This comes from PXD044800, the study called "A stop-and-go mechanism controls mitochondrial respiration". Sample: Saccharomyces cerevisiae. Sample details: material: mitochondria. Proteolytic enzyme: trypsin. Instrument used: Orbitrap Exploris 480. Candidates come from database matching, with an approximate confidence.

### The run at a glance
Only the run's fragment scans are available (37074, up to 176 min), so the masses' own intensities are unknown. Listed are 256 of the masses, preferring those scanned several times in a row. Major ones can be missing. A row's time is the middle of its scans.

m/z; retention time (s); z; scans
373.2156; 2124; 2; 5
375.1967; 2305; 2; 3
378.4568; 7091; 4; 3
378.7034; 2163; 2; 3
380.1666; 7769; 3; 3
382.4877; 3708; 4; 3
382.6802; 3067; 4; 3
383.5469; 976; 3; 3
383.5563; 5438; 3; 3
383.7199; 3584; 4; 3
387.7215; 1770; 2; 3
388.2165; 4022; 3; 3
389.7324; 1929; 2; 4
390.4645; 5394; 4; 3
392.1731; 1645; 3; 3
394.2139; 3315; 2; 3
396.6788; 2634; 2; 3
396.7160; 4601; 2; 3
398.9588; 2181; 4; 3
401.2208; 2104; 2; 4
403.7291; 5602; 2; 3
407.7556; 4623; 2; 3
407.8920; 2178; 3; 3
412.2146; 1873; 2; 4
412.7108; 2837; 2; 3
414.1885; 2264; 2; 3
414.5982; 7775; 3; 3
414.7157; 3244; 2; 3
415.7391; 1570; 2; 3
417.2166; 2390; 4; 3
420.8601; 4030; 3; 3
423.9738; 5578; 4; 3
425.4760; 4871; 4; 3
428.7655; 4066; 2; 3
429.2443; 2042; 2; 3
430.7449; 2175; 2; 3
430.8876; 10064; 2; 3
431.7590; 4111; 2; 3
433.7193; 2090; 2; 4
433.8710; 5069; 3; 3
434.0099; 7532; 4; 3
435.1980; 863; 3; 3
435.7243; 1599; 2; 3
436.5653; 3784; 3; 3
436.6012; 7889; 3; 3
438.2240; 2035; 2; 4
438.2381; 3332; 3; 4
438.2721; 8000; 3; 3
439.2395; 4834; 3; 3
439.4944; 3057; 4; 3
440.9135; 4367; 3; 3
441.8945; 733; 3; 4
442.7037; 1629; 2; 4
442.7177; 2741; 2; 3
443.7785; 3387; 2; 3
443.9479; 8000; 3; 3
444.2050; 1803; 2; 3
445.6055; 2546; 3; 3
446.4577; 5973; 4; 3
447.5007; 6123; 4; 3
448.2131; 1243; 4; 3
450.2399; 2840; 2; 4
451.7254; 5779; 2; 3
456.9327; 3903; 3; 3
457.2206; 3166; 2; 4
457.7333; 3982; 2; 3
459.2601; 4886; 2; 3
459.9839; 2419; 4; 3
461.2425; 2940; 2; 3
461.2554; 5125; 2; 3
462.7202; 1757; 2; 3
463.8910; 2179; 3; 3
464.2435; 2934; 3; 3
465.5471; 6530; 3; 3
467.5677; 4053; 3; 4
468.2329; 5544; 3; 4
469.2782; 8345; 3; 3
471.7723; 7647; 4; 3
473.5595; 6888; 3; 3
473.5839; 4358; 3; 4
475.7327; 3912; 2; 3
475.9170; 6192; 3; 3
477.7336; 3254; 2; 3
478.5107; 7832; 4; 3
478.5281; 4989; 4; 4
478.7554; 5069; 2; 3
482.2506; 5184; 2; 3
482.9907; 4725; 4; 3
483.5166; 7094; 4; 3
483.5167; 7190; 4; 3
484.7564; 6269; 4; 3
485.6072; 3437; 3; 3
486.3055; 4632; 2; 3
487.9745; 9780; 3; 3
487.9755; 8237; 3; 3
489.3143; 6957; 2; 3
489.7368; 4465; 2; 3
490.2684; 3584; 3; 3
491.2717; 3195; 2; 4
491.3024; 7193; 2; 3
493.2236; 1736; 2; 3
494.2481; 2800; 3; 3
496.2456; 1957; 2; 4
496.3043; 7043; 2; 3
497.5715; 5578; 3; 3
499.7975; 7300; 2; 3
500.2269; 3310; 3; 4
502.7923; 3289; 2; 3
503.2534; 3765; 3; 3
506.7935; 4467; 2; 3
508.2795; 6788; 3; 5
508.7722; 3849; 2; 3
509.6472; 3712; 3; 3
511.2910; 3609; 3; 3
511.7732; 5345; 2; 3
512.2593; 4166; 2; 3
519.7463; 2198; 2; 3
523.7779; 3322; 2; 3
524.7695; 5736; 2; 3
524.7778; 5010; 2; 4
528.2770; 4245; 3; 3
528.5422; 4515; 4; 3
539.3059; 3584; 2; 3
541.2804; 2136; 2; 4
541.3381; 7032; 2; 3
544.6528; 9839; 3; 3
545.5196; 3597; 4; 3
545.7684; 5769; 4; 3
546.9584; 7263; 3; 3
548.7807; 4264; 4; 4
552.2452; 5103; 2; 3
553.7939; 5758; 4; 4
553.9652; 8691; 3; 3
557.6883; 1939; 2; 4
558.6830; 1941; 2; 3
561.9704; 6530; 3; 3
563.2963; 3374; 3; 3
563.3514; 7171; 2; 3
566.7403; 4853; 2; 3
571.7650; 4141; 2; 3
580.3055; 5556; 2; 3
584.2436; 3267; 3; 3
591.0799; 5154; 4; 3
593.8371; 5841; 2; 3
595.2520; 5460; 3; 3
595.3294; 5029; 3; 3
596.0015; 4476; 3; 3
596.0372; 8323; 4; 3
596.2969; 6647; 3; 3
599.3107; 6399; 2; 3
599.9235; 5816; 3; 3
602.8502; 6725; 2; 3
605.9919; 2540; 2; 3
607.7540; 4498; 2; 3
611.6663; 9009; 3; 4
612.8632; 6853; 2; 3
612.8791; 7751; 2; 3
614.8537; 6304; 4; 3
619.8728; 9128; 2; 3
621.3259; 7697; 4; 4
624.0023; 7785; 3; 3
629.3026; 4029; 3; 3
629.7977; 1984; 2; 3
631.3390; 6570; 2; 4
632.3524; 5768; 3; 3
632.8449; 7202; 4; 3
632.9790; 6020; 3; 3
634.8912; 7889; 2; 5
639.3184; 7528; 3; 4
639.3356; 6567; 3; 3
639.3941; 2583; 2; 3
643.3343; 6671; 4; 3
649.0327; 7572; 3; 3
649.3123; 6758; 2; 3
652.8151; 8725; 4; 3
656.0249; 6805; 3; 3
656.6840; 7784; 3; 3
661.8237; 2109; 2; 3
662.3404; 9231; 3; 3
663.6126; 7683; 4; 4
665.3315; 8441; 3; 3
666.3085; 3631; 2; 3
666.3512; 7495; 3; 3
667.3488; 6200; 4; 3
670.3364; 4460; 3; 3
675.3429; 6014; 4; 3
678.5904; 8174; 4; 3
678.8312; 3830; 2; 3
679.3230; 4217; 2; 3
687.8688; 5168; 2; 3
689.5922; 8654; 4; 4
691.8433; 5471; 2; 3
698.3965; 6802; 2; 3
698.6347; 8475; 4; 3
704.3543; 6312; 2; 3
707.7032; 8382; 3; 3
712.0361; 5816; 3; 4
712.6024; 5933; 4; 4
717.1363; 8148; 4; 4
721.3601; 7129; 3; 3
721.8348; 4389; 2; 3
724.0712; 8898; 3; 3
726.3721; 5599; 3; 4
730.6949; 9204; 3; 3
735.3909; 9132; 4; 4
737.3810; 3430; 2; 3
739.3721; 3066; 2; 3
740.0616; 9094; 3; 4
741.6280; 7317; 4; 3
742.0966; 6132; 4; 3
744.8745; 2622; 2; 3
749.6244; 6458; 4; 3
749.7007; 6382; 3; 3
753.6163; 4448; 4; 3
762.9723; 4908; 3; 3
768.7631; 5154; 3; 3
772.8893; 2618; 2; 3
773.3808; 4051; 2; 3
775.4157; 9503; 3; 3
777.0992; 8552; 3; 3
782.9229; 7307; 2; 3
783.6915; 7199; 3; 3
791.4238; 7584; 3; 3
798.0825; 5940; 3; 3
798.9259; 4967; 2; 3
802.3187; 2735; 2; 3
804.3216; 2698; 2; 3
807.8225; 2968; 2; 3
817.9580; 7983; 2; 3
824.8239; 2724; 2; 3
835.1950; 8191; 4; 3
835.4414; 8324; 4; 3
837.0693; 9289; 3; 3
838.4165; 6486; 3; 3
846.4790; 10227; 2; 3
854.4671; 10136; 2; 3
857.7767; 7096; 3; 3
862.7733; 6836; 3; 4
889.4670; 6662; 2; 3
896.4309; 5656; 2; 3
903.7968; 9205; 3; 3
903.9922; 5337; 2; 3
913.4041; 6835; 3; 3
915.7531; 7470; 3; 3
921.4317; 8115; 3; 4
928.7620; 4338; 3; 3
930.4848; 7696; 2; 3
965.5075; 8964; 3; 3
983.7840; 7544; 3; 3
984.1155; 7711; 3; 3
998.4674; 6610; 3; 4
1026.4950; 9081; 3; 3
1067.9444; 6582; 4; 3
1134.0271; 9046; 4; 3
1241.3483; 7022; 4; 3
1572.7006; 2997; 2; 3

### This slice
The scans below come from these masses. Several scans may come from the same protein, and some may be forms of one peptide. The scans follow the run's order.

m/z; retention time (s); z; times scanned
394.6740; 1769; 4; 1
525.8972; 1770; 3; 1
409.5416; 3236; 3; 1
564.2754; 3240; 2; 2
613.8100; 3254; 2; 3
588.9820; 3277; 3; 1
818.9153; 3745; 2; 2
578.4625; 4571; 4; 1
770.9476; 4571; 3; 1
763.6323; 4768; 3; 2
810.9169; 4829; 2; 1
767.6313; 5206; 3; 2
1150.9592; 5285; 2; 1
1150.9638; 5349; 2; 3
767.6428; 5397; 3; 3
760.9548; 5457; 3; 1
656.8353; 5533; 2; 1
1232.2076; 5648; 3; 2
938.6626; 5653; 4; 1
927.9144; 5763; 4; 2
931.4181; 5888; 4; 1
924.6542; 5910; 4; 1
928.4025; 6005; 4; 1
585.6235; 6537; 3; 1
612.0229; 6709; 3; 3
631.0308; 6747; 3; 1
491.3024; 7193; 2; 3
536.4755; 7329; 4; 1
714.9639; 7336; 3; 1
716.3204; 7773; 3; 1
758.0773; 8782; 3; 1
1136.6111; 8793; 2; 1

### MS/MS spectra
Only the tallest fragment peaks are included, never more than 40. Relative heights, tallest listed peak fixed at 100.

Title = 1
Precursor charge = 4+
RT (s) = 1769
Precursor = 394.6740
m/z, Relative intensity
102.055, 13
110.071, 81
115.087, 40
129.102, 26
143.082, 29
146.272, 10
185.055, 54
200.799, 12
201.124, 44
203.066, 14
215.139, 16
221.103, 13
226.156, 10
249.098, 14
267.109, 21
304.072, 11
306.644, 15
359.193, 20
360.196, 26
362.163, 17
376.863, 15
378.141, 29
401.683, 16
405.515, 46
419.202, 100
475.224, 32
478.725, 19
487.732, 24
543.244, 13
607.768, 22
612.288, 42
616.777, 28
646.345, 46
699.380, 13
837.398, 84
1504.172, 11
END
Assigned peaks: y3 360.196 | y4 475.224 | y5 612.288 | y5++ 306.644 | y7 837.398 | y7++ 419.202 | y8++ 487.732 | y10++ 616.777 | y6-NH3++ 362.163 | y8-H2O++ 478.725 | y9-H2O++ 543.244 | y10-H2O++ 607.768 | a2 203.066 | int. EH-H2O 249.098 | int. EH 267.109 | immonium E 102.055 | immonium H 110.071
Call: DDLEEHPQHDNAR
Conf.: 99%

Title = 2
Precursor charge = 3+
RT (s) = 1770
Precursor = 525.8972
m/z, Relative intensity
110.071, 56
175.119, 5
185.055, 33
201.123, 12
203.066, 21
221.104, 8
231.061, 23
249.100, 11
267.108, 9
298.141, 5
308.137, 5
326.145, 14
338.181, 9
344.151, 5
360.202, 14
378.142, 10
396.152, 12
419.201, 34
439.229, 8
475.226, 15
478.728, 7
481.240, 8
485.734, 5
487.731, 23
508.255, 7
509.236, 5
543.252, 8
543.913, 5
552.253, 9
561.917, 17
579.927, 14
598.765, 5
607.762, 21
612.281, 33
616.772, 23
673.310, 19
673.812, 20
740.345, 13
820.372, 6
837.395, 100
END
Same neutral mass as scan 1, at another charge and at about the same time. The peaks in common include scan 1's y3, y4, y5, y7, y7++, y8++ and y10++.
Assigned peaks: y1 175.119 | y3 360.202 | y4 475.226 | y5 612.281 | y6 740.345 | y7 837.395 | y7++ 419.201 | y8++ 487.731 | y9++ 552.253 | y10++ 616.772 | y11++ 673.310 | b2 231.061 | y7-NH3 820.372 | y8-H2O++ 478.728 | y9-H2O++ 543.252 | y10-H2O++ 607.762 | a2 203.066 | int. EH-H2O 249.100 | int. EH 267.108 | int. EEH-H2O 378.142 | int. EEH 396.152 | int. LEEH 509.236 | immonium H 110.071 | y11++ M+1 673.812
Call: DDLEEHPQHDNAR
Conf.: 99%

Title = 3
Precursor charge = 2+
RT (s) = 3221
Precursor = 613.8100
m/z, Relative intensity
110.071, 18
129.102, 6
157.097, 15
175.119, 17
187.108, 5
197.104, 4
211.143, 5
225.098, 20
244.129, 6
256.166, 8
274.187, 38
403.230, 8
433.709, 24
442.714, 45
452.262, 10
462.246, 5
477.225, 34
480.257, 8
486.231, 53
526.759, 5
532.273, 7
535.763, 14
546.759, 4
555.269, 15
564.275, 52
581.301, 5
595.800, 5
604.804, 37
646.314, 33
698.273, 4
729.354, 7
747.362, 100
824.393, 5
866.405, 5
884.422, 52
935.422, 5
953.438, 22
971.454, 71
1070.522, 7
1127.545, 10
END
Assigned peaks: y1 175.119 | y2 274.187 | y3 403.230 | y4 532.273 | y5 646.314 | y6 747.362 | y7 884.422 | y7++ 442.714 | y8 971.454 | y8++ 486.231 | y9 1070.522 | y9++ 535.763 | y10 1127.545 | y10++ 564.275 | b2 157.097 | b3 256.166 | b5 480.257 | b6 581.301 | b8 824.393 | b9 953.438 | b10++ 526.759 | y6-H2O 729.354 | y7-H2O 866.405 | y7-H2O++ 433.709 | y10-H2O++ 555.269 | b5-H2O 462.246 | b9-H2O 935.422 | a2 129.102 | a5 452.262 | prec-H2O++ 604.804 | int. VS 187.108 | int. SH-CO 197.104 | int. SH 225.098 | int. GVS 244.129 | immonium H 110.071
Call: VGVSHTNEEVR
Conf.: 99%

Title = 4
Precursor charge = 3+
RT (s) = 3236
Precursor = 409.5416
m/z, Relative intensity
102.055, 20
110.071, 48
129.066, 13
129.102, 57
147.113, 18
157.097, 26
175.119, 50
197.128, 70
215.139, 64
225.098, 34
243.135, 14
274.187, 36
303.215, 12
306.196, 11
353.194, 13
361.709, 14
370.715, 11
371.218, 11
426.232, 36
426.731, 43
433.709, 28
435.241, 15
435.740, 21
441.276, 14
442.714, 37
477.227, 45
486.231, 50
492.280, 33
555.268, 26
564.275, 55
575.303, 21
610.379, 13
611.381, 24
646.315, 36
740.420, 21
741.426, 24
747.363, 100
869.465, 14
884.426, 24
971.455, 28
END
Same neutral mass as scan 3, in a different charge state and at about the same time. Shared peaks include that scan's y2, y5, y6, y7, y7++, y8, y8++ and y10++.
Assigned peaks: y1 175.119 | y2 274.187 | y5 646.315 | y6 747.363 | y7 884.426 | y7++ 442.714 | y8 971.455 | y8++ 486.231 | y10++ 564.275 | b2 157.097 | y7-H2O++ 433.709 | y10-H2O++ 555.268 | a2 129.102 | int. SH 225.098 | immonium E 102.055 | immonium H 110.071
Call: VGVSHTNEEVR
Conf.: 99%

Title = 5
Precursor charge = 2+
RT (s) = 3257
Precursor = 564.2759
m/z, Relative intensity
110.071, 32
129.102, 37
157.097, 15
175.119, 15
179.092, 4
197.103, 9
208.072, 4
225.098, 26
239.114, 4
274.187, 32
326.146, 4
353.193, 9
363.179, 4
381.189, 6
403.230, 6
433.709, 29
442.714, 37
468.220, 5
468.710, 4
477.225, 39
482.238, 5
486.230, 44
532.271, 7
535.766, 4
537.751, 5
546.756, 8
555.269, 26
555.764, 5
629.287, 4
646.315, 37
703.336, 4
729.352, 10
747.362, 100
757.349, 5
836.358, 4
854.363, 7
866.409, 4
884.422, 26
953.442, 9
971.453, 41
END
Relative to scan 4, the neutral mass is about 99.07 Da lighter. Recurring here: that scan's y1, y2, y5, y6, y7, y7++, y8 and y8++.
Assigned peaks: y1 175.119 | y2 274.187 | y3 403.230 | y4 532.271 | y5 646.315 | y6 747.362 | y7 884.422 | y7++ 442.714 | y8 971.453 | y8++ 486.230 | y9++ 535.766 | b2 157.097 | b4 381.189 | b5 482.238 | b8 854.363 | y5-NH3 629.287 | y6-H2O 729.352 | y7-H2O 866.409 | y7-H2O++ 433.709 | b4-H2O 363.179 | b8-H2O 836.358 | b9-NH3++ 468.710 | a2 129.102 | a4 353.193 | prec-H2O++ 555.269 | prec-NH3++ 555.764 | int. SH-CO 197.103 | int. SH 225.098 | int. HT 239.114 | int. SHT 326.146 | immonium H 110.071
Call: GVSHTNEEVR
Conf.: 99%

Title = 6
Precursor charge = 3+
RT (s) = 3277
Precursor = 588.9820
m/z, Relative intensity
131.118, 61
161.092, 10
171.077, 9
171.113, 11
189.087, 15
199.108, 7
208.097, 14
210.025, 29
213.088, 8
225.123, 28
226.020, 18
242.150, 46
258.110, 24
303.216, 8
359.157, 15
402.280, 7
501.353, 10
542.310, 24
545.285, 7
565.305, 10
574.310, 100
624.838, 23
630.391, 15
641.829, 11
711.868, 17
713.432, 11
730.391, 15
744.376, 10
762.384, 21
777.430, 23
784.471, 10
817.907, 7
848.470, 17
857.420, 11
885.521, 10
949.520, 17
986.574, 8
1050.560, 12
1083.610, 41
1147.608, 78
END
Assigned peaks: y2 303.216 | y3 402.280 | y4 501.353 | y5 630.391 | y6 777.430 | y7 848.470 | y8 949.520 | y9 1050.560 | y10 1147.608 | y10++ 574.310 | y11++ 624.838 | y13++ 711.868 | y14++ 762.384 | b2 242.150 | y6-CH4SO 713.432 | y7-CH4SO 784.471 | y8-CH4SO 885.521 | y10-CH4SO 1083.610 | y10-CH4SO++ 542.310 | y10-H2O++ 565.305 | y14-CH4SO++ 730.391 | y15-NH3++ 817.907 | b2-NH3 225.123 | int. TS-CO 161.092 | int. TS-H2O 171.077 | int. TP-CO 171.113 | int. TS 189.087 | int. TP 199.108
Call: LQTSSTPTTAM(+15.99)EVVRK
Conf.: 90%

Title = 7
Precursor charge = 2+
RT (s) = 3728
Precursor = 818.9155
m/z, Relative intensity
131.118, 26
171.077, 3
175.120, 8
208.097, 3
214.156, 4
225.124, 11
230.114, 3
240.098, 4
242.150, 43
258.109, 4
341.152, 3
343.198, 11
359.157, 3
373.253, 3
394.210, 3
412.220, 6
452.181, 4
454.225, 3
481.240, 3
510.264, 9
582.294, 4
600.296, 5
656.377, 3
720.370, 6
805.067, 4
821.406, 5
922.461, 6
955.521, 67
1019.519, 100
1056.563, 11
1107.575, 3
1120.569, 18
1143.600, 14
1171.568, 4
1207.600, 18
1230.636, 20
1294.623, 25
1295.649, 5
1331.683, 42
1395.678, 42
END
Relative to scan 6, this peptide measures about 128.11 Da lighter. Shared peaks include scan 6's b2. Shifted by that mass, divided by the ion's charge: scan 6's y4 to 373.253 (y3 here), y7 to 720.370 (y6 here), y9 to 922.461 (y8 here), y10 to 1019.519 (y9 here), y10++ to 510.264 (y9++ here).
Assigned peaks: y1 175.120 | y3 373.253 | y6 720.370 | y8 922.461 | y9 1019.519 | y9++ 510.264 | y10 1120.569 | y11 1207.600 | y12 1294.623 | y13 1395.678 | b2 242.150 | b3 343.198 | y6-CH4SO 656.377 | y9-CH4SO 955.521 | y10-CH4SO 1056.563 | y11-CH4SO 1143.600 | y12-CH4SO 1230.636 | y13-CH4SO 1331.683 | b2-NH3 225.124 | b4-H2O 412.220 | b6-H2O 600.296 | a2 214.156 | int. QT 230.114
Call: LQTSSTPTTAM(+15.99)EVVR
Conf.: 99%

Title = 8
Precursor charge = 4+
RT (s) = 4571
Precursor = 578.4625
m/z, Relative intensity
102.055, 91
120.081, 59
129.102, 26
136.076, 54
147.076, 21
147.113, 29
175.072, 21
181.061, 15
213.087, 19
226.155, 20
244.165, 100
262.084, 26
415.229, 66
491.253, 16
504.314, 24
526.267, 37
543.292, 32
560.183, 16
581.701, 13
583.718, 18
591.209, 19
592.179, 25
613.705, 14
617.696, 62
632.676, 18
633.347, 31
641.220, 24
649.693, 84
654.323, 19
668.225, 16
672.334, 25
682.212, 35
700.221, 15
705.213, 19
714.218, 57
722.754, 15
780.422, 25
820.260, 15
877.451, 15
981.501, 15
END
Assigned peaks: y1 147.113 | y2 244.165 | y4 415.229 | y5 543.292 | y6 672.334 | y10++ 583.718 | y11++ 641.220 | y12++ 722.754 | b2 262.084 | b5 591.209 | y1-H2O 129.102 | y2-H2O 226.155 | y5-NH3 526.267 | y6-H2O 654.323 | int. PD 213.087 | immonium E 102.055 | immonium F 120.081 | immonium Y 136.076
Call: NM(+15.99)AEEFEYDDEPDEQGNPK with a calcium ion in place of two protons (+37.947 Da) (unlocalised)
Conf.: 90%

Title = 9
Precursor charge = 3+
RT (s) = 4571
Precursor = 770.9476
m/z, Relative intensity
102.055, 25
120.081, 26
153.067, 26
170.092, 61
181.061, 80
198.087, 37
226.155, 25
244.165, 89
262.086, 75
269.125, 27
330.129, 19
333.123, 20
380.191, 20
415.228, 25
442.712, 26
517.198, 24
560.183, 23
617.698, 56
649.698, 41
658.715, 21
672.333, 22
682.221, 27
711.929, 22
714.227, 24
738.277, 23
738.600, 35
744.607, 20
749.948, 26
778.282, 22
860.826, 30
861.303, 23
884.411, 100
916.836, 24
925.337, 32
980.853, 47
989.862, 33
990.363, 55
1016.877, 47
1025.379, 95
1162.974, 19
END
Same neutral mass as scan 8, in a different charge state and at about the same time. A modification may sit on another residue here, which would move the fragments between the two sites. Shared peaks include scan 8's b2, y2, y4 and y6.
Assigned peaks: y2 244.165 | y4 415.228 | y6 672.333 | y8 884.411 | y8++ 442.712 | y14++ 860.826 | y15++ 925.337 | y16++ 989.862 | y17++ 1025.379 | b2 262.086 | b3 333.123 | b6 738.277 | y2-H2O 226.155 | y13-H2O++ 778.282 | y16-H2O++ 980.853 | b2-CH4SO 198.087 | b3-CH4SO 269.125 | int. AEE 330.129 | immonium E 102.055 | immonium F 120.081 | y16++ M+1 990.363
Call: NM(+15.99)AEEFEYDDEPDEQGNPK with a calcium ion in place of two protons (+37.947 Da) (unlocalised)
Conf.: 90%

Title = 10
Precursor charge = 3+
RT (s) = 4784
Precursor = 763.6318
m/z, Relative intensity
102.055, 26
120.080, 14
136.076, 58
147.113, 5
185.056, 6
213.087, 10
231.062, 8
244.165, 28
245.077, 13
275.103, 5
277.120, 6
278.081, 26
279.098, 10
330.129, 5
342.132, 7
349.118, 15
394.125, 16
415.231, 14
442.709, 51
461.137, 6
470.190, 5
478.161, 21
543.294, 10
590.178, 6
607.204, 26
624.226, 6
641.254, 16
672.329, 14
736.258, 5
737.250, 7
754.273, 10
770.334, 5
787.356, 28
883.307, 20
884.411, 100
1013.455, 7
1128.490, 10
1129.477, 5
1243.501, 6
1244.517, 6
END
Compared with scan 8, this peptide measures about 21.95 Da lighter. The peaks in common include that scan's y1, y2, y4, y5 and y6.
Assigned peaks: y1 147.113 | y2 244.165 | y4 415.231 | y5 543.294 | y6 672.329 | y7 787.356 | y8 884.411 | y8++ 442.709 | y9 1013.455 | y10 1128.490 | y11 1243.501 | b2 278.081 | b3 349.118 | b4 478.161 | b5 607.204 | b6 754.273 | b7 883.307 | y7-NH3 770.334 | b4-NH3 461.137 | b5-NH3 590.178 | b6-H2O 736.258 | b6-NH3 737.250 | int. PD 213.087 | int. DD 231.062 | int. DE 245.077 | int. EF 277.120 | int. YD 279.098 | int. AEE 330.129 | int. DEP 342.132 | int. YDD 394.125 | int. PDEQ 470.190 | int. PDEQGN 641.254 | immonium E 102.055 | immonium F 120.080 | immonium Y 136.076
Call: NM(+31.99)AEEFEYDDEPDEQGNPK
Conf.: 85%

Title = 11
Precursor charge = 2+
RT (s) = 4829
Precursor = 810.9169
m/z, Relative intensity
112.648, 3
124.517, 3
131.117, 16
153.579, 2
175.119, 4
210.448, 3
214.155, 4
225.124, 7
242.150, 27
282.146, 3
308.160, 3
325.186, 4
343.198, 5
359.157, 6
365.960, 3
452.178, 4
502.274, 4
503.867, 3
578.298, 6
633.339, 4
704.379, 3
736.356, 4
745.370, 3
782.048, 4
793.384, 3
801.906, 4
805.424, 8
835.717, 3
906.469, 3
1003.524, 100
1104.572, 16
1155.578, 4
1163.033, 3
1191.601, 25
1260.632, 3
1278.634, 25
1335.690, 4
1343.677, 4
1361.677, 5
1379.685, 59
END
Relative to scan 7, the neutral mass is about 16.00 Da lighter. The peaks in common include that scan's b2, b3 and y1. Shifted by that mass: scan 7's y6 to 704.379, y8 to 906.469, y9 to 1003.524, y10 to 1104.572, y11 to 1191.601.
Assigned peaks: y1 175.119 | y5 633.339 | y6 704.379 | y7 805.424 | y8 906.469 | y9 1003.524 | y10 1104.572 | y11 1191.601 | y12 1278.634 | y13 1379.685 | b2 242.150 | b3 343.198 | y12-H2O 1260.632 | y13-H2O 1361.677 | y14-H2O++ 745.370 | b2-NH3 225.124 | b3-H2O 325.186 | a2 214.155 | prec-H2O++ 801.906
Call: LQTSSTPTTAMEVVR
Conf.: 99%

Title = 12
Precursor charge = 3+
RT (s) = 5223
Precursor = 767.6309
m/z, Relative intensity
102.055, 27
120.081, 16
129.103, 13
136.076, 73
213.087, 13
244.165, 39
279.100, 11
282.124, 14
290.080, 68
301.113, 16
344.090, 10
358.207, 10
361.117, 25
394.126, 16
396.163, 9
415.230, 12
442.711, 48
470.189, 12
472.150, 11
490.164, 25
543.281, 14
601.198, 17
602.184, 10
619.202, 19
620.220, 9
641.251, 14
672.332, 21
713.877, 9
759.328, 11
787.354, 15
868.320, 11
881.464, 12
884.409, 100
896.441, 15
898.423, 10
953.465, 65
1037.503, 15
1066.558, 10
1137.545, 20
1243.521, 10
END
Relative to scan 8, the neutral mass is about 9.95 Da lighter. The peaks in common include scan 8's y2, y4, y5 and y6.
Assigned peaks: y2 244.165 | y3 358.207 | y4 415.230 | y5 543.281 | y6 672.332 | y7 787.354 | y8 884.409 | y8++ 442.711 | y11 1243.521 | b2 290.080 | b3 361.117 | b4 490.164 | b5 619.202 | y1-H2O 129.103 | b3-NH3 344.090 | b4-H2O 472.150 | b5-H2O 601.198 | b5-NH3 602.184 | int. PD 213.087 | int. YDD 394.126 | int. PDEQ 470.189 | int. PDEQGN 641.251 | immonium E 102.055 | immonium F 120.081 | immonium Y 136.076
Call: (+27.99)-NM(+15.99)AEEFEYDDEPDEQGNPK
Conf.: 90%

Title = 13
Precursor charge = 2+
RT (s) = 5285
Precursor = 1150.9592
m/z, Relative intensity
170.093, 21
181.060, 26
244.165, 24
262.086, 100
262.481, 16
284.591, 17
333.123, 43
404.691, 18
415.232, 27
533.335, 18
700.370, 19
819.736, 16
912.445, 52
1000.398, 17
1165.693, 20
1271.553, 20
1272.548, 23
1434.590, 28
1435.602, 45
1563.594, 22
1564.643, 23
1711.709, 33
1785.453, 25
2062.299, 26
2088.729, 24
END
Assigned peaks: -
Call: no confident match

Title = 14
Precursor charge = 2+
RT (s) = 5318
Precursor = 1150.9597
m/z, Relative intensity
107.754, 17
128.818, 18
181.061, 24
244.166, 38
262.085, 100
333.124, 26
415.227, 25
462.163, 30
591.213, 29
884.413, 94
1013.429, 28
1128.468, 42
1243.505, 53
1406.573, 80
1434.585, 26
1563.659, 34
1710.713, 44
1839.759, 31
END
Assigned peaks: -
Call: no peptide assigned

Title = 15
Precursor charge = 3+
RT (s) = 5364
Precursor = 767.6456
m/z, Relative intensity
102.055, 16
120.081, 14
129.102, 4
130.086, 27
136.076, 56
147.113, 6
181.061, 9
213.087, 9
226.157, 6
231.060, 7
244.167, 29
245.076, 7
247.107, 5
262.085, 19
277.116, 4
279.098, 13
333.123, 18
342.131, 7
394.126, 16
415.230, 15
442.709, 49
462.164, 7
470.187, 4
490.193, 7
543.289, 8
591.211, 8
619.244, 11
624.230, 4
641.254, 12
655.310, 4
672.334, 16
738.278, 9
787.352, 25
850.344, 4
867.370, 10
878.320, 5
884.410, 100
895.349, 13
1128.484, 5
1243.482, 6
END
Assigned peaks: -
Call: no reliable match

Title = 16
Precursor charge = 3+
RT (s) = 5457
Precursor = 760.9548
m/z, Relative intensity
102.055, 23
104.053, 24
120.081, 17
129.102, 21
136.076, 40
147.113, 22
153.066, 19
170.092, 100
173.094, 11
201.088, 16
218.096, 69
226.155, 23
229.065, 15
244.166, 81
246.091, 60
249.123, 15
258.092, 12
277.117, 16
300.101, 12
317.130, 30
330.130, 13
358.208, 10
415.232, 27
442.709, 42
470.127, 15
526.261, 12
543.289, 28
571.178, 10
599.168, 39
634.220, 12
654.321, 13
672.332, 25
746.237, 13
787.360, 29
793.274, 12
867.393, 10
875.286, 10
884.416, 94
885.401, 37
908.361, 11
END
Against scan 10, this peptide measures about 8.03 Da lighter. The peaks in common include scan 10's y1, y2, y4, y5, y6, y7, y8 and y8++. Moved by the same mass: that scan's b4 to 470.127, b5 to 599.168, b6 to 746.237, b7 to 875.286.
Assigned peaks: y1 147.113 | y2 244.166 | y3 358.208 | y4 415.232 | y5 543.289 | y6 672.332 | y7 787.360 | y8 884.416 | y8++ 442.709 | b2 246.091 | b3 317.130 | b4 470.127 | b5 599.168 | b6 746.237 | b7 875.286 | y1-H2O 129.102 | y2-H2O 226.155 | y5-NH3 526.261 | y6-H2O 654.321 | y8-NH3 867.393 | b2-NH3 229.065 | b3-NH3 300.101 | a2 218.096 | a5 571.178 | int. EF-CO 249.123 | int. EF 277.117 | immonium E 102.055 | immonium M 104.053 | immonium F 120.081 | immonium Y 136.076
Call: NMAEEFEYDDEPDEQGNPK, carrying an aluminium ion in place of three protons (+23.958 Da) at an undetermined site
Conf.: 90%

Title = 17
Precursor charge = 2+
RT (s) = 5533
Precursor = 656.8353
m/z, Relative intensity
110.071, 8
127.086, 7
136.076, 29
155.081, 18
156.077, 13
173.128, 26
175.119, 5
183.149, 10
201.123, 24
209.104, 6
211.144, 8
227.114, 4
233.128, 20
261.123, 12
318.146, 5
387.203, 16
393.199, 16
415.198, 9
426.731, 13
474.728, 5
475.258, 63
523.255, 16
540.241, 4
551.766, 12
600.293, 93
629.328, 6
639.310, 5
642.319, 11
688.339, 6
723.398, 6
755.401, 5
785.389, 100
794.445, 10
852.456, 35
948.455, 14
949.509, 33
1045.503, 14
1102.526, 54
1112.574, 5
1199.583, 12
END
Assigned peaks: y1 175.119 | y6 688.339 | y7 785.389 | y7++ 393.199 | y8 948.455 | y8++ 474.728 | y9 1045.503 | y9++ 523.255 | y10 1102.526 | y10++ 551.766 | y11 1199.583 | y11++ 600.293 | b2 211.144 | a2 183.149 | int. PG-CO 127.086 | int. PG 155.081 | int. PY-CO 233.128 | int. PY 261.123 | int. GPY 318.146 | int. PGPY 415.198 | int. PNEQA 540.241 | immonium Y 136.076
Call: IPGPYPNEQAAR
Conf.: 99%

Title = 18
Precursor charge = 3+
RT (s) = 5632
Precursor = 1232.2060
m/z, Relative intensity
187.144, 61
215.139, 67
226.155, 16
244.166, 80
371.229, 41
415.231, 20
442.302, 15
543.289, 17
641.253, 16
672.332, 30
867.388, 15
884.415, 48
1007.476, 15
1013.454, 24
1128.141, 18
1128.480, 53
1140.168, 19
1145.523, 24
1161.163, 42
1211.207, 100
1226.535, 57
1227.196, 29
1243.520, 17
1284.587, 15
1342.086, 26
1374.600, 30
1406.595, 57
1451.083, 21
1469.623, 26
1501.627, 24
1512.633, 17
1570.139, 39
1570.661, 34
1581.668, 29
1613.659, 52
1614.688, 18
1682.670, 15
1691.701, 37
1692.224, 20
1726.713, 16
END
Against scan 9, this peptide measures about 1383.78 Da heavier. The peaks in common include scan 9's y2, y4, y6 and y8.
Assigned peaks: y2 244.166 | y4 415.231 | y5 543.289 | y6 672.332 | y8 884.415 | y9 1013.454 | y10 1128.480 | y14 1682.670 | b2 215.139 | b4 371.229 | y2-H2O 226.155 | y8-NH3 867.388 | a2 187.144 | int. PDEQGN 641.253
Call: TLVGVSHTNEEVRNM(+15.99)AEEFEYDDEPDEQGNPK
Conf.: 90%

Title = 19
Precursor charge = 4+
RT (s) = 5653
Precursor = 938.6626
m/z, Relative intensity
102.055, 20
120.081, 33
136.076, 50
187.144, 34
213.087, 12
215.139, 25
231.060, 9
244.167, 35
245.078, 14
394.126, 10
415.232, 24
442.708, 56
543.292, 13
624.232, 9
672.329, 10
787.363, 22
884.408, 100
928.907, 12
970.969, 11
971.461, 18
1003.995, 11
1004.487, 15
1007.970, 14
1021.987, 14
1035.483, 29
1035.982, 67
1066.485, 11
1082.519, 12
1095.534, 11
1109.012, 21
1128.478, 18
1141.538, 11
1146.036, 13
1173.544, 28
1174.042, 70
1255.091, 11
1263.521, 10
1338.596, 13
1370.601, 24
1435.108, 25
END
Assigned peaks: y2 244.167 | y4 415.232 | y5 543.292 | y6 672.329 | y7 787.363 | y8 884.408 | y8++ 442.708 | y10 1128.478 | b2 215.139 | b10 1095.534 | b17++ 970.969 | b18++ 1035.483 | b19++ 1109.012 | b20++ 1173.544 | b21++ 1255.091 | a2 187.144 | int. PD 213.087 | int. DD 231.060 | int. DE 245.078 | int. YDD 394.126 | immonium E 102.055 | immonium F 120.081 | immonium Y 136.076 | b18++ M+1 1035.982 | b20++ M+1 1174.042
Call: TLVGVSH(+57.02)TNEEVRNM(+15.99)AEEFEYDDEPDEQGNPK
Conf.: 30%
Also possible: TLVGVSHTNE(+57.02)EVRNM(+15.99)AEEFEYDDEPDEQGNPK (5%)
These differ only in where the modification sits.

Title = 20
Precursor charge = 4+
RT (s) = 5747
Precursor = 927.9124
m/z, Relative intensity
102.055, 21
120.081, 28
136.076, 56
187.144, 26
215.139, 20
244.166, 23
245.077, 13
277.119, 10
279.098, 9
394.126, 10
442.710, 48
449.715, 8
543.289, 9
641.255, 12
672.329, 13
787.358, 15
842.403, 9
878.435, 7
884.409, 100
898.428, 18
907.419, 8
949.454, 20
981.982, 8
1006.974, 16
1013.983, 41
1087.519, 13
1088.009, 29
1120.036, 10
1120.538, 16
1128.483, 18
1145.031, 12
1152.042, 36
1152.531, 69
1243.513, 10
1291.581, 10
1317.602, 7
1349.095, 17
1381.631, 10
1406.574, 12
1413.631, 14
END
Assigned peaks: -
Call: not identified

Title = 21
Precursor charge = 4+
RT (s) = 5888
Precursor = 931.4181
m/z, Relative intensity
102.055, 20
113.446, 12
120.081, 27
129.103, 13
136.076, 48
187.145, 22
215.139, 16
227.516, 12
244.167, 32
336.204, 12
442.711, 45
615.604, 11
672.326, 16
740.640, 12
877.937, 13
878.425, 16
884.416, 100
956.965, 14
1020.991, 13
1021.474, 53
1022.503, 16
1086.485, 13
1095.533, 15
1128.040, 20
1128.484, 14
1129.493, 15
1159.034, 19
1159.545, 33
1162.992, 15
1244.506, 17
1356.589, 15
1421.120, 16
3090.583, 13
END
Assigned peaks: -
Call: no reliable match

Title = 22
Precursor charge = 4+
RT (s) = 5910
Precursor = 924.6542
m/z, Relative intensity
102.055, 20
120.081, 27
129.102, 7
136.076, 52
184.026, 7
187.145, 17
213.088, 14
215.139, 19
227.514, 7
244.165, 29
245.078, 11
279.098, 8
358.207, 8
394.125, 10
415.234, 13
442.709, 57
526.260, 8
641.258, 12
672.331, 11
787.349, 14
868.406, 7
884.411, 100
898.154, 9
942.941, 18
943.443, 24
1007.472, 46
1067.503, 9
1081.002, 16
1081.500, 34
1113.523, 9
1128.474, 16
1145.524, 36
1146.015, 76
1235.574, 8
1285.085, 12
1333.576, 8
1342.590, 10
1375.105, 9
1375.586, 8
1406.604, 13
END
Assigned peaks: y2 244.165 | y3 358.207 | y4 415.234 | y6 672.331 | y7 787.349 | y8 884.411 | y8++ 442.709 | y10 1128.474 | b2 215.139 | b17++ 942.941 | b18++ 1007.472 | b19++ 1081.002 | b20++ 1145.524 | b24++ 1406.604 | y1-H2O 129.102 | y5-NH3 526.260 | b23-NH3++ 1333.576 | a2 187.145 | int. PD 213.088 | int. DE 245.078 | int. YD 279.098 | int. YDD 394.125 | immonium E 102.055 | immonium F 120.081 | immonium Y 136.076 | b17++ M+1 943.443 | b19++ M+1 1081.500 | b20++ M+1 1146.015
Call: TLVGVSHTNEEVRN(+0.98)M(+15.99)AEEFEYDDEPDEQGNPK
Conf.: 45%
Also possible: TLVGVSHTN(+0.98)EEVRNM(+15.99)AEEFEYDDEPDEQGNPK (35%)
These differ only in where the modification sits.

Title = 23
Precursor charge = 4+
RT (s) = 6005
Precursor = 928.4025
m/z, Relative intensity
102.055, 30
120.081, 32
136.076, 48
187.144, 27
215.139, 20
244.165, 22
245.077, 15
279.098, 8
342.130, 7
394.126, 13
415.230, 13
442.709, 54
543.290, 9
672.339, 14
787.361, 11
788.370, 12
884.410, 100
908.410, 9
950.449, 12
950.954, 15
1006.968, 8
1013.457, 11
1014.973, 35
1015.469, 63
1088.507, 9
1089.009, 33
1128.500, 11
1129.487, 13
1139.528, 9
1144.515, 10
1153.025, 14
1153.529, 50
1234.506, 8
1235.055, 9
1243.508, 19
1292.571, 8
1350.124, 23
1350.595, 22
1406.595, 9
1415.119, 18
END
Assigned peaks: y2 244.165 | y4 415.230 | y5 543.290 | y6 672.339 | y7 787.361 | y8 884.410 | y8++ 442.709 | y9 1013.457 | y10 1128.500 | y11 1243.508 | y12 1406.595 | b2 215.139 | b17++ 950.449 | b18++ 1014.973 | b19++ 1088.507 | b20++ 1153.025 | b20-NH3++ 1144.515 | a2 187.144 | int. DE 245.077 | int. YD 279.098 | int. DEP 342.130 | int. YDD 394.126 | immonium E 102.055 | immonium F 120.081 | immonium Y 136.076 | b17++ M+1 950.954 | b18++ M+1 1015.469
Call: TLVGVSHTNEEVRNM(+31.99)AEEFEYDDEPDEQGNPK
Conf.: 35%

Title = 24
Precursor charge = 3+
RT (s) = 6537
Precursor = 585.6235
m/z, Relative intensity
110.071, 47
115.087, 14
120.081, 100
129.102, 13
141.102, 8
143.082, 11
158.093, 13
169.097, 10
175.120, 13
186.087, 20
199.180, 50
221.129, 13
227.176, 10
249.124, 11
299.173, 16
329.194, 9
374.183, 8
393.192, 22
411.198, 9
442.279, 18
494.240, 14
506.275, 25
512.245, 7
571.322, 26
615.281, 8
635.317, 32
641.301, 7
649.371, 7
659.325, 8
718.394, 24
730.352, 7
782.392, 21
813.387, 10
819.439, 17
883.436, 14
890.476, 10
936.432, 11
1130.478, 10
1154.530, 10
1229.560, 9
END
Assigned peaks: y1 175.120 | y3 393.192 | y4 506.275 | y5 635.317 | y6 782.392 | y7 883.436 | b2 143.082 | y1-NH3 158.093 | y3-CH4SO 329.194 | y4-CH4SO 442.279 | y5-CH4SO 571.322 | y6-CH4SO 718.394 | y7-CH4SO 819.439 | y8-CH4SO 890.476 | a2 115.087 | int. PANGA 411.198 | int. PANGAT 512.245 | immonium F 120.081
Call: AAPANGATFATFELAM(+15.99)R
Conf.: 90%

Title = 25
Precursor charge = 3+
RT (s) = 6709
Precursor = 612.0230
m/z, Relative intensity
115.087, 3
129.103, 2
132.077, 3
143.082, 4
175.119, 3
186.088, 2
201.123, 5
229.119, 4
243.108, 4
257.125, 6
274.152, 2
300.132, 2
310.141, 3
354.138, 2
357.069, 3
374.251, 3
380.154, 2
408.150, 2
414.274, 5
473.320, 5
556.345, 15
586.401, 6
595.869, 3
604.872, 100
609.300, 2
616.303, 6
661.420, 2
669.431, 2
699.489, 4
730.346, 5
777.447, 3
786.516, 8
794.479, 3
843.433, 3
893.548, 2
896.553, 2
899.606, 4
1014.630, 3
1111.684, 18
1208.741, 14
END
Assigned peaks: y1 175.119 | y3 374.251 | y4 473.320 | y5 586.401 | y6 699.489 | y7 786.516 | y8 899.606 | y9 1014.630 | y10 1111.684 | y10++ 556.345 | y11 1208.741 | y11++ 604.872 | y12++ 661.420 | b2 143.082 | b3 257.125 | y11-H2O++ 595.869 | b7-NH3 609.300 | a2 115.087 | int. AN 186.088 | int. LS 201.123 | int. DL 229.119 | int. NQ 243.108 | int. NQG 300.132 | int. PPD 310.141
Call: AANQGALPPDLSLIVKAR
Conf.: 99%

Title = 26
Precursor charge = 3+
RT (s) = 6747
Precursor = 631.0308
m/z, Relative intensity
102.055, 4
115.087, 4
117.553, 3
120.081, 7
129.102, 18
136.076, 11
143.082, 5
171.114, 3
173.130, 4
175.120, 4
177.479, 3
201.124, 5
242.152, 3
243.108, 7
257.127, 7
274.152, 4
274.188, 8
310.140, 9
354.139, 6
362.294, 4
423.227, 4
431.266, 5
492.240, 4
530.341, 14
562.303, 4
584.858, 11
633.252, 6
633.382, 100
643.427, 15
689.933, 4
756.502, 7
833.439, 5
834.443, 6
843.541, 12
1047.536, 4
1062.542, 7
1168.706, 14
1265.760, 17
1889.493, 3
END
Relative to scan 25, the neutral mass is about 57.02 Da heavier. Recurring here: that scan's b2, b3 and y1. Shifted by that mass: that scan's y4 to 530.341, y5 to 643.427, y6 to 756.502, y7 to 843.541, y10 to 1168.706.
Assigned peaks: y1 175.120 | y4 530.341 | y5 643.427 | y6 756.502 | y7 843.541 | y10 1168.706 | y10++ 584.858 | y11 1265.760 | y11++ 633.382 | y12++ 689.933 | b2 143.082 | b3 257.127 | a2 115.087 | int. LS-CO 173.130 | int. LS 201.124 | int. GAL 242.152 | int. NQ 243.108 | int. PPD 310.140 | int. LPPD 423.227
Call: AANQGALPPDLSLIVK(+57.02)AR
Conf.: 75%

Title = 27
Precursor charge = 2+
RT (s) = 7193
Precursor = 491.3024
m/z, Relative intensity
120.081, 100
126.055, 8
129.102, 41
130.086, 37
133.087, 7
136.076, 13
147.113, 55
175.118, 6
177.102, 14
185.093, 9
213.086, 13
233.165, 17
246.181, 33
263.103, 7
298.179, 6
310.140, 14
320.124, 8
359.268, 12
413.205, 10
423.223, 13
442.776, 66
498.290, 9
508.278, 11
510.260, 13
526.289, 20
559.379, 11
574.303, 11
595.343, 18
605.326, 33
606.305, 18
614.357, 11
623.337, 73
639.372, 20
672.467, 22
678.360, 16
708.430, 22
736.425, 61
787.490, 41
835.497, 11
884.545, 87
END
Assigned peaks: y1 147.113 | y2 246.181 | y3 359.268 | y5 559.379 | y6 672.467 | y7 787.490 | y8 884.545 | y8++ 442.776 | b3 310.140 | b4 423.223 | b5 510.260 | b6 623.337 | b7 736.425 | b8 835.497 | y1-H2O 129.102 | y1-NH3 130.086 | b2-H2O 177.102 | b6-H2O 605.326 | a6 595.343 | a7 708.430 | int. PD-CO 185.093 | int. PD 213.086 | int. PDLS 413.205 | int. PDLSL 526.289 | int. PDLSLI 639.372
Call: PPDLSLIVK
Conf.: 99%

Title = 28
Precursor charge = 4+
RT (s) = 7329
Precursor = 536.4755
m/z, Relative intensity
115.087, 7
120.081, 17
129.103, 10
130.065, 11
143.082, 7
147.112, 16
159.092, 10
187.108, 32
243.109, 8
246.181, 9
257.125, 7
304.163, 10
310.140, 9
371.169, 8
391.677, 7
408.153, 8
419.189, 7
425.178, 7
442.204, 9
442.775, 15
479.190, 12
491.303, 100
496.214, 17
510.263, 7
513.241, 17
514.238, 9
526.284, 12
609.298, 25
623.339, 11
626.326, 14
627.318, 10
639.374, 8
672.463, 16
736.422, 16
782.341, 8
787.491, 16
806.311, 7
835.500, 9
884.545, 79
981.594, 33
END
Assigned peaks: y2 304.163 | y3 419.189 | y6 782.341 | y6++ 391.677 | a2 187.108 | immonium F 120.081 | immonium W 159.092
Call: DVTTFLNWC(+57.02)AEPEHDER and an aluminium ion in place of three protons (+23.958 Da), position not fixed by the fragments
Conf.: 25%

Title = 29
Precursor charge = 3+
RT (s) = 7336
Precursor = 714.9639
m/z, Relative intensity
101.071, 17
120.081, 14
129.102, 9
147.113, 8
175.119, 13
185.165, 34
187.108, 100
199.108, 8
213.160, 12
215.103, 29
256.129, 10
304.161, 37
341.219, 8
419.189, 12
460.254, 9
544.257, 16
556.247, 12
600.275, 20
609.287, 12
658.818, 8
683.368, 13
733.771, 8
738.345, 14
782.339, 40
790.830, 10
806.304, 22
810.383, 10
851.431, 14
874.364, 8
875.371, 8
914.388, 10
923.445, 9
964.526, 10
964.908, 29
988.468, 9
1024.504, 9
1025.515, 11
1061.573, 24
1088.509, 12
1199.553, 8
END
Assigned peaks: y1 175.119 | y2 304.161 | y3 419.189 | y4 556.247 | y6 782.339 | y11++ 733.771 | y15++ 964.908 | b2 215.103 | a2 187.108 | immonium F 120.081
Call: DVTTFLNWC(+57.02)AEPEHDER and an aluminium ion in place of three protons (+23.958 Da), position not fixed by the fragments
Conf.: 90%

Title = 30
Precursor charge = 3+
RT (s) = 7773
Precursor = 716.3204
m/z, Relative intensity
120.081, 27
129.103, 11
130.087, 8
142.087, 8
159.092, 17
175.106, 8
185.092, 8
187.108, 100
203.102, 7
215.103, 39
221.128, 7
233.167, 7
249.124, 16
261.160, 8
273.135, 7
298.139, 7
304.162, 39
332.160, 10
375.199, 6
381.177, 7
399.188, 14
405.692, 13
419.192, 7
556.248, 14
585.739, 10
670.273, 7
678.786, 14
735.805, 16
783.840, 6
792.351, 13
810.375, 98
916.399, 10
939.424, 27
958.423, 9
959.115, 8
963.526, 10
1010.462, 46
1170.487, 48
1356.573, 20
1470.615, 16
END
Assigned peaks: -
Call: unknown

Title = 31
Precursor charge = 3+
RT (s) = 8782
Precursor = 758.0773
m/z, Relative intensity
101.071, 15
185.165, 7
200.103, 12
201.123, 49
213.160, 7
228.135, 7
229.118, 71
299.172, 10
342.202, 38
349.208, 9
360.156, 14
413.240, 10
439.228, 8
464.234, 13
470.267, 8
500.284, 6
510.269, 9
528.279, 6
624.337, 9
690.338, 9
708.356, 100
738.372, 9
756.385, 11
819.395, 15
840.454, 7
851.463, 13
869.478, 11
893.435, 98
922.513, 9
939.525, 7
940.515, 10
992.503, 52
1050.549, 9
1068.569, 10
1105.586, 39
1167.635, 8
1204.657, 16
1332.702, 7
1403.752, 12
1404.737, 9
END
Assigned peaks: y3 349.208 | y4 464.234 | y6 708.356 | y8 893.435 | y9 992.503 | y10 1105.586 | y11 1204.657 | y13 1403.752 | y17++ 851.463 | b2 229.118 | b3 342.202 | b4 413.240 | b9 756.385 | b10 869.478 | b11 940.515 | b12 1068.569 | b13 1167.635 | y7-NH3 819.395 | b7-H2O 624.337 | b9-H2O 738.372 | b12-H2O 1050.549 | a2 201.123 | int. VL-CO 185.165 | int. AQ 200.103 | int. VL 213.160 | int. QV 228.135 | int. AQV 299.172 | int. PFD 360.156 | immonium Q 101.071
Call: DLLAGTAGGIAQVLVGQPFDTTK
Conf.: 99%

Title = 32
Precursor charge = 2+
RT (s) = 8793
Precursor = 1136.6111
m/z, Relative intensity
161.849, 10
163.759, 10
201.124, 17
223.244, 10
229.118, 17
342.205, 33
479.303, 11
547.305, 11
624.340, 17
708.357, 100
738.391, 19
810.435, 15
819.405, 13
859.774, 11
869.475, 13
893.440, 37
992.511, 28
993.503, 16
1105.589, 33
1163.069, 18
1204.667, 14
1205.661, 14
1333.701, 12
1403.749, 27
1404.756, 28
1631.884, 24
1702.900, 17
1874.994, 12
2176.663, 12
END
Same neutral mass as scan 31, in a different charge state and at about the same time. Shared peaks include that scan's b3, b10, y6, y8, y9, y10, y11 and y13.
Assigned peaks: y6 708.357 | y8 893.440 | y9 992.511 | y10 1105.589 | y11 1204.667 | y13 1403.749 | b2 229.118 | b3 342.205 | b10 869.475 | b7-H2O 624.340 | b9-H2O 738.391 | a2 201.124 | y11 M+1 1205.661 | y13 M+1 1404.756
Call: DLLAGTAGGIAQVLVGQPFDTTK
Conf.: 90%

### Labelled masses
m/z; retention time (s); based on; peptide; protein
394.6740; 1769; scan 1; DDLEEHPQHDNAR; YMC1
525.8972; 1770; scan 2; DDLEEHPQHDNAR; YMC1
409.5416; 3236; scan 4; VGVSHTNEEVR; CYT1
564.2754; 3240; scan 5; GVSHTNEEVR; CYT1
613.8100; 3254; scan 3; VGVSHTNEEVR; CYT1
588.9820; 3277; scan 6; LQTSSTPTTAM(+15.99)EVVRK; YMC1
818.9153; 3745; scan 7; LQTSSTPTTAM(+15.99)EVVR; YMC1
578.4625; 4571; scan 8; NM(+15.99)AEEFEYDDEPDEQGNPK with a calcium ion in place of two protons (+37.947 Da); the site is not settled; CYT1
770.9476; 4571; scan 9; NM(+15.99)AEEFEYDDEPDEQGNPK plus a calcium ion in place of two protons (+37.947 Da), site not determined; CYT1
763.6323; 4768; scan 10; NM(+31.99)AEEFEYDDEPDEQGNPK; CYT1
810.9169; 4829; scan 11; LQTSSTPTTAMEVVR; YMC1
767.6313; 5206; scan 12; (+27.99)-NM(+15.99)AEEFEYDDEPDEQGNPK; CYT1
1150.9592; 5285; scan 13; not assigned; -
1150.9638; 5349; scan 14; not assigned; -
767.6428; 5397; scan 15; not assigned; -
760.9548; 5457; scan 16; NMAEEFEYDDEPDEQGNPK and an aluminium ion in place of three protons (+23.958 Da), position not fixed by the fragments; CYT1
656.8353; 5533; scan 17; IPGPYPNEQAAR; CYT1
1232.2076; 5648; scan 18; TLVGVSHTNEEVRNM(+15.99)AEEFEYDDEPDEQGNPK; CYT1
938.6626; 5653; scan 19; TLVGVSH(+57.02)TNEEVRNM(+15.99)AEEFEYDDEPDEQGNPK (only a guess); CYT1, if the peptide is right
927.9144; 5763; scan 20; not assigned; -
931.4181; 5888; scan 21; not assigned; -
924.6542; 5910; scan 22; TLVGVSHTNEEVRN(+0.98)M(+15.99)AEEFEYDDEPDEQGNPK (only a guess); CYT1, if the peptide is right
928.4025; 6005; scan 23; TLVGVSHTNEEVRNM(+31.99)AEEFEYDDEPDEQGNPK (only a guess); CYT1, if the peptide is right
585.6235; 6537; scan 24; AAPANGATFATFELAM(+15.99)R; YMC1
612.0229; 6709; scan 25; AANQGALPPDLSLIVKAR; CYT1
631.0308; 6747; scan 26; AANQGALPPDLSLIVK(+57.02)AR (uncertain); CYT1, if the peptide is right
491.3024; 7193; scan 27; PPDLSLIVK; CYT1
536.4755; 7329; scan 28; DVTTFLNWC(+57.02)AEPEHDER, carrying an aluminium ion in place of three protons (+23.958 Da) at an undetermined site (only a guess); CYT1, if the peptide is right
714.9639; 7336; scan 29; DVTTFLNWC(+57.02)AEPEHDER, carrying an aluminium ion in place of three protons (+23.958 Da) at an undetermined site; CYT1
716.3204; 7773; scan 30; not assigned; -
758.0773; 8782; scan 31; DLLAGTAGGIAQVLVGQPFDTTK; YMC1
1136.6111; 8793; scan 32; DLLAGTAGGIAQVLVGQPFDTTK; YMC1

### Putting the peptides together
- Scans 1, 2, 6, 7, 11, 24, 31 and 32: 5 peptides of Mitochondrial glycine transporter YMC1 (YMC1, P32331). These scans cover residues 12-24, 28-50, 53-68 and 288-304 of its 307 residues.
- Scans 3, 4, 5, 8, 9, 10, 12, 16, 17, 18, 25, 27 and 29: 8 peptides of Cytochrome c1, heme protein, mitochondrial (CYT1, P07143). These scans cover residues 114-145, 155-184 and 250-266 of its 309 residues. Scans 19, 22, 23, 26 and 28 may belong here too.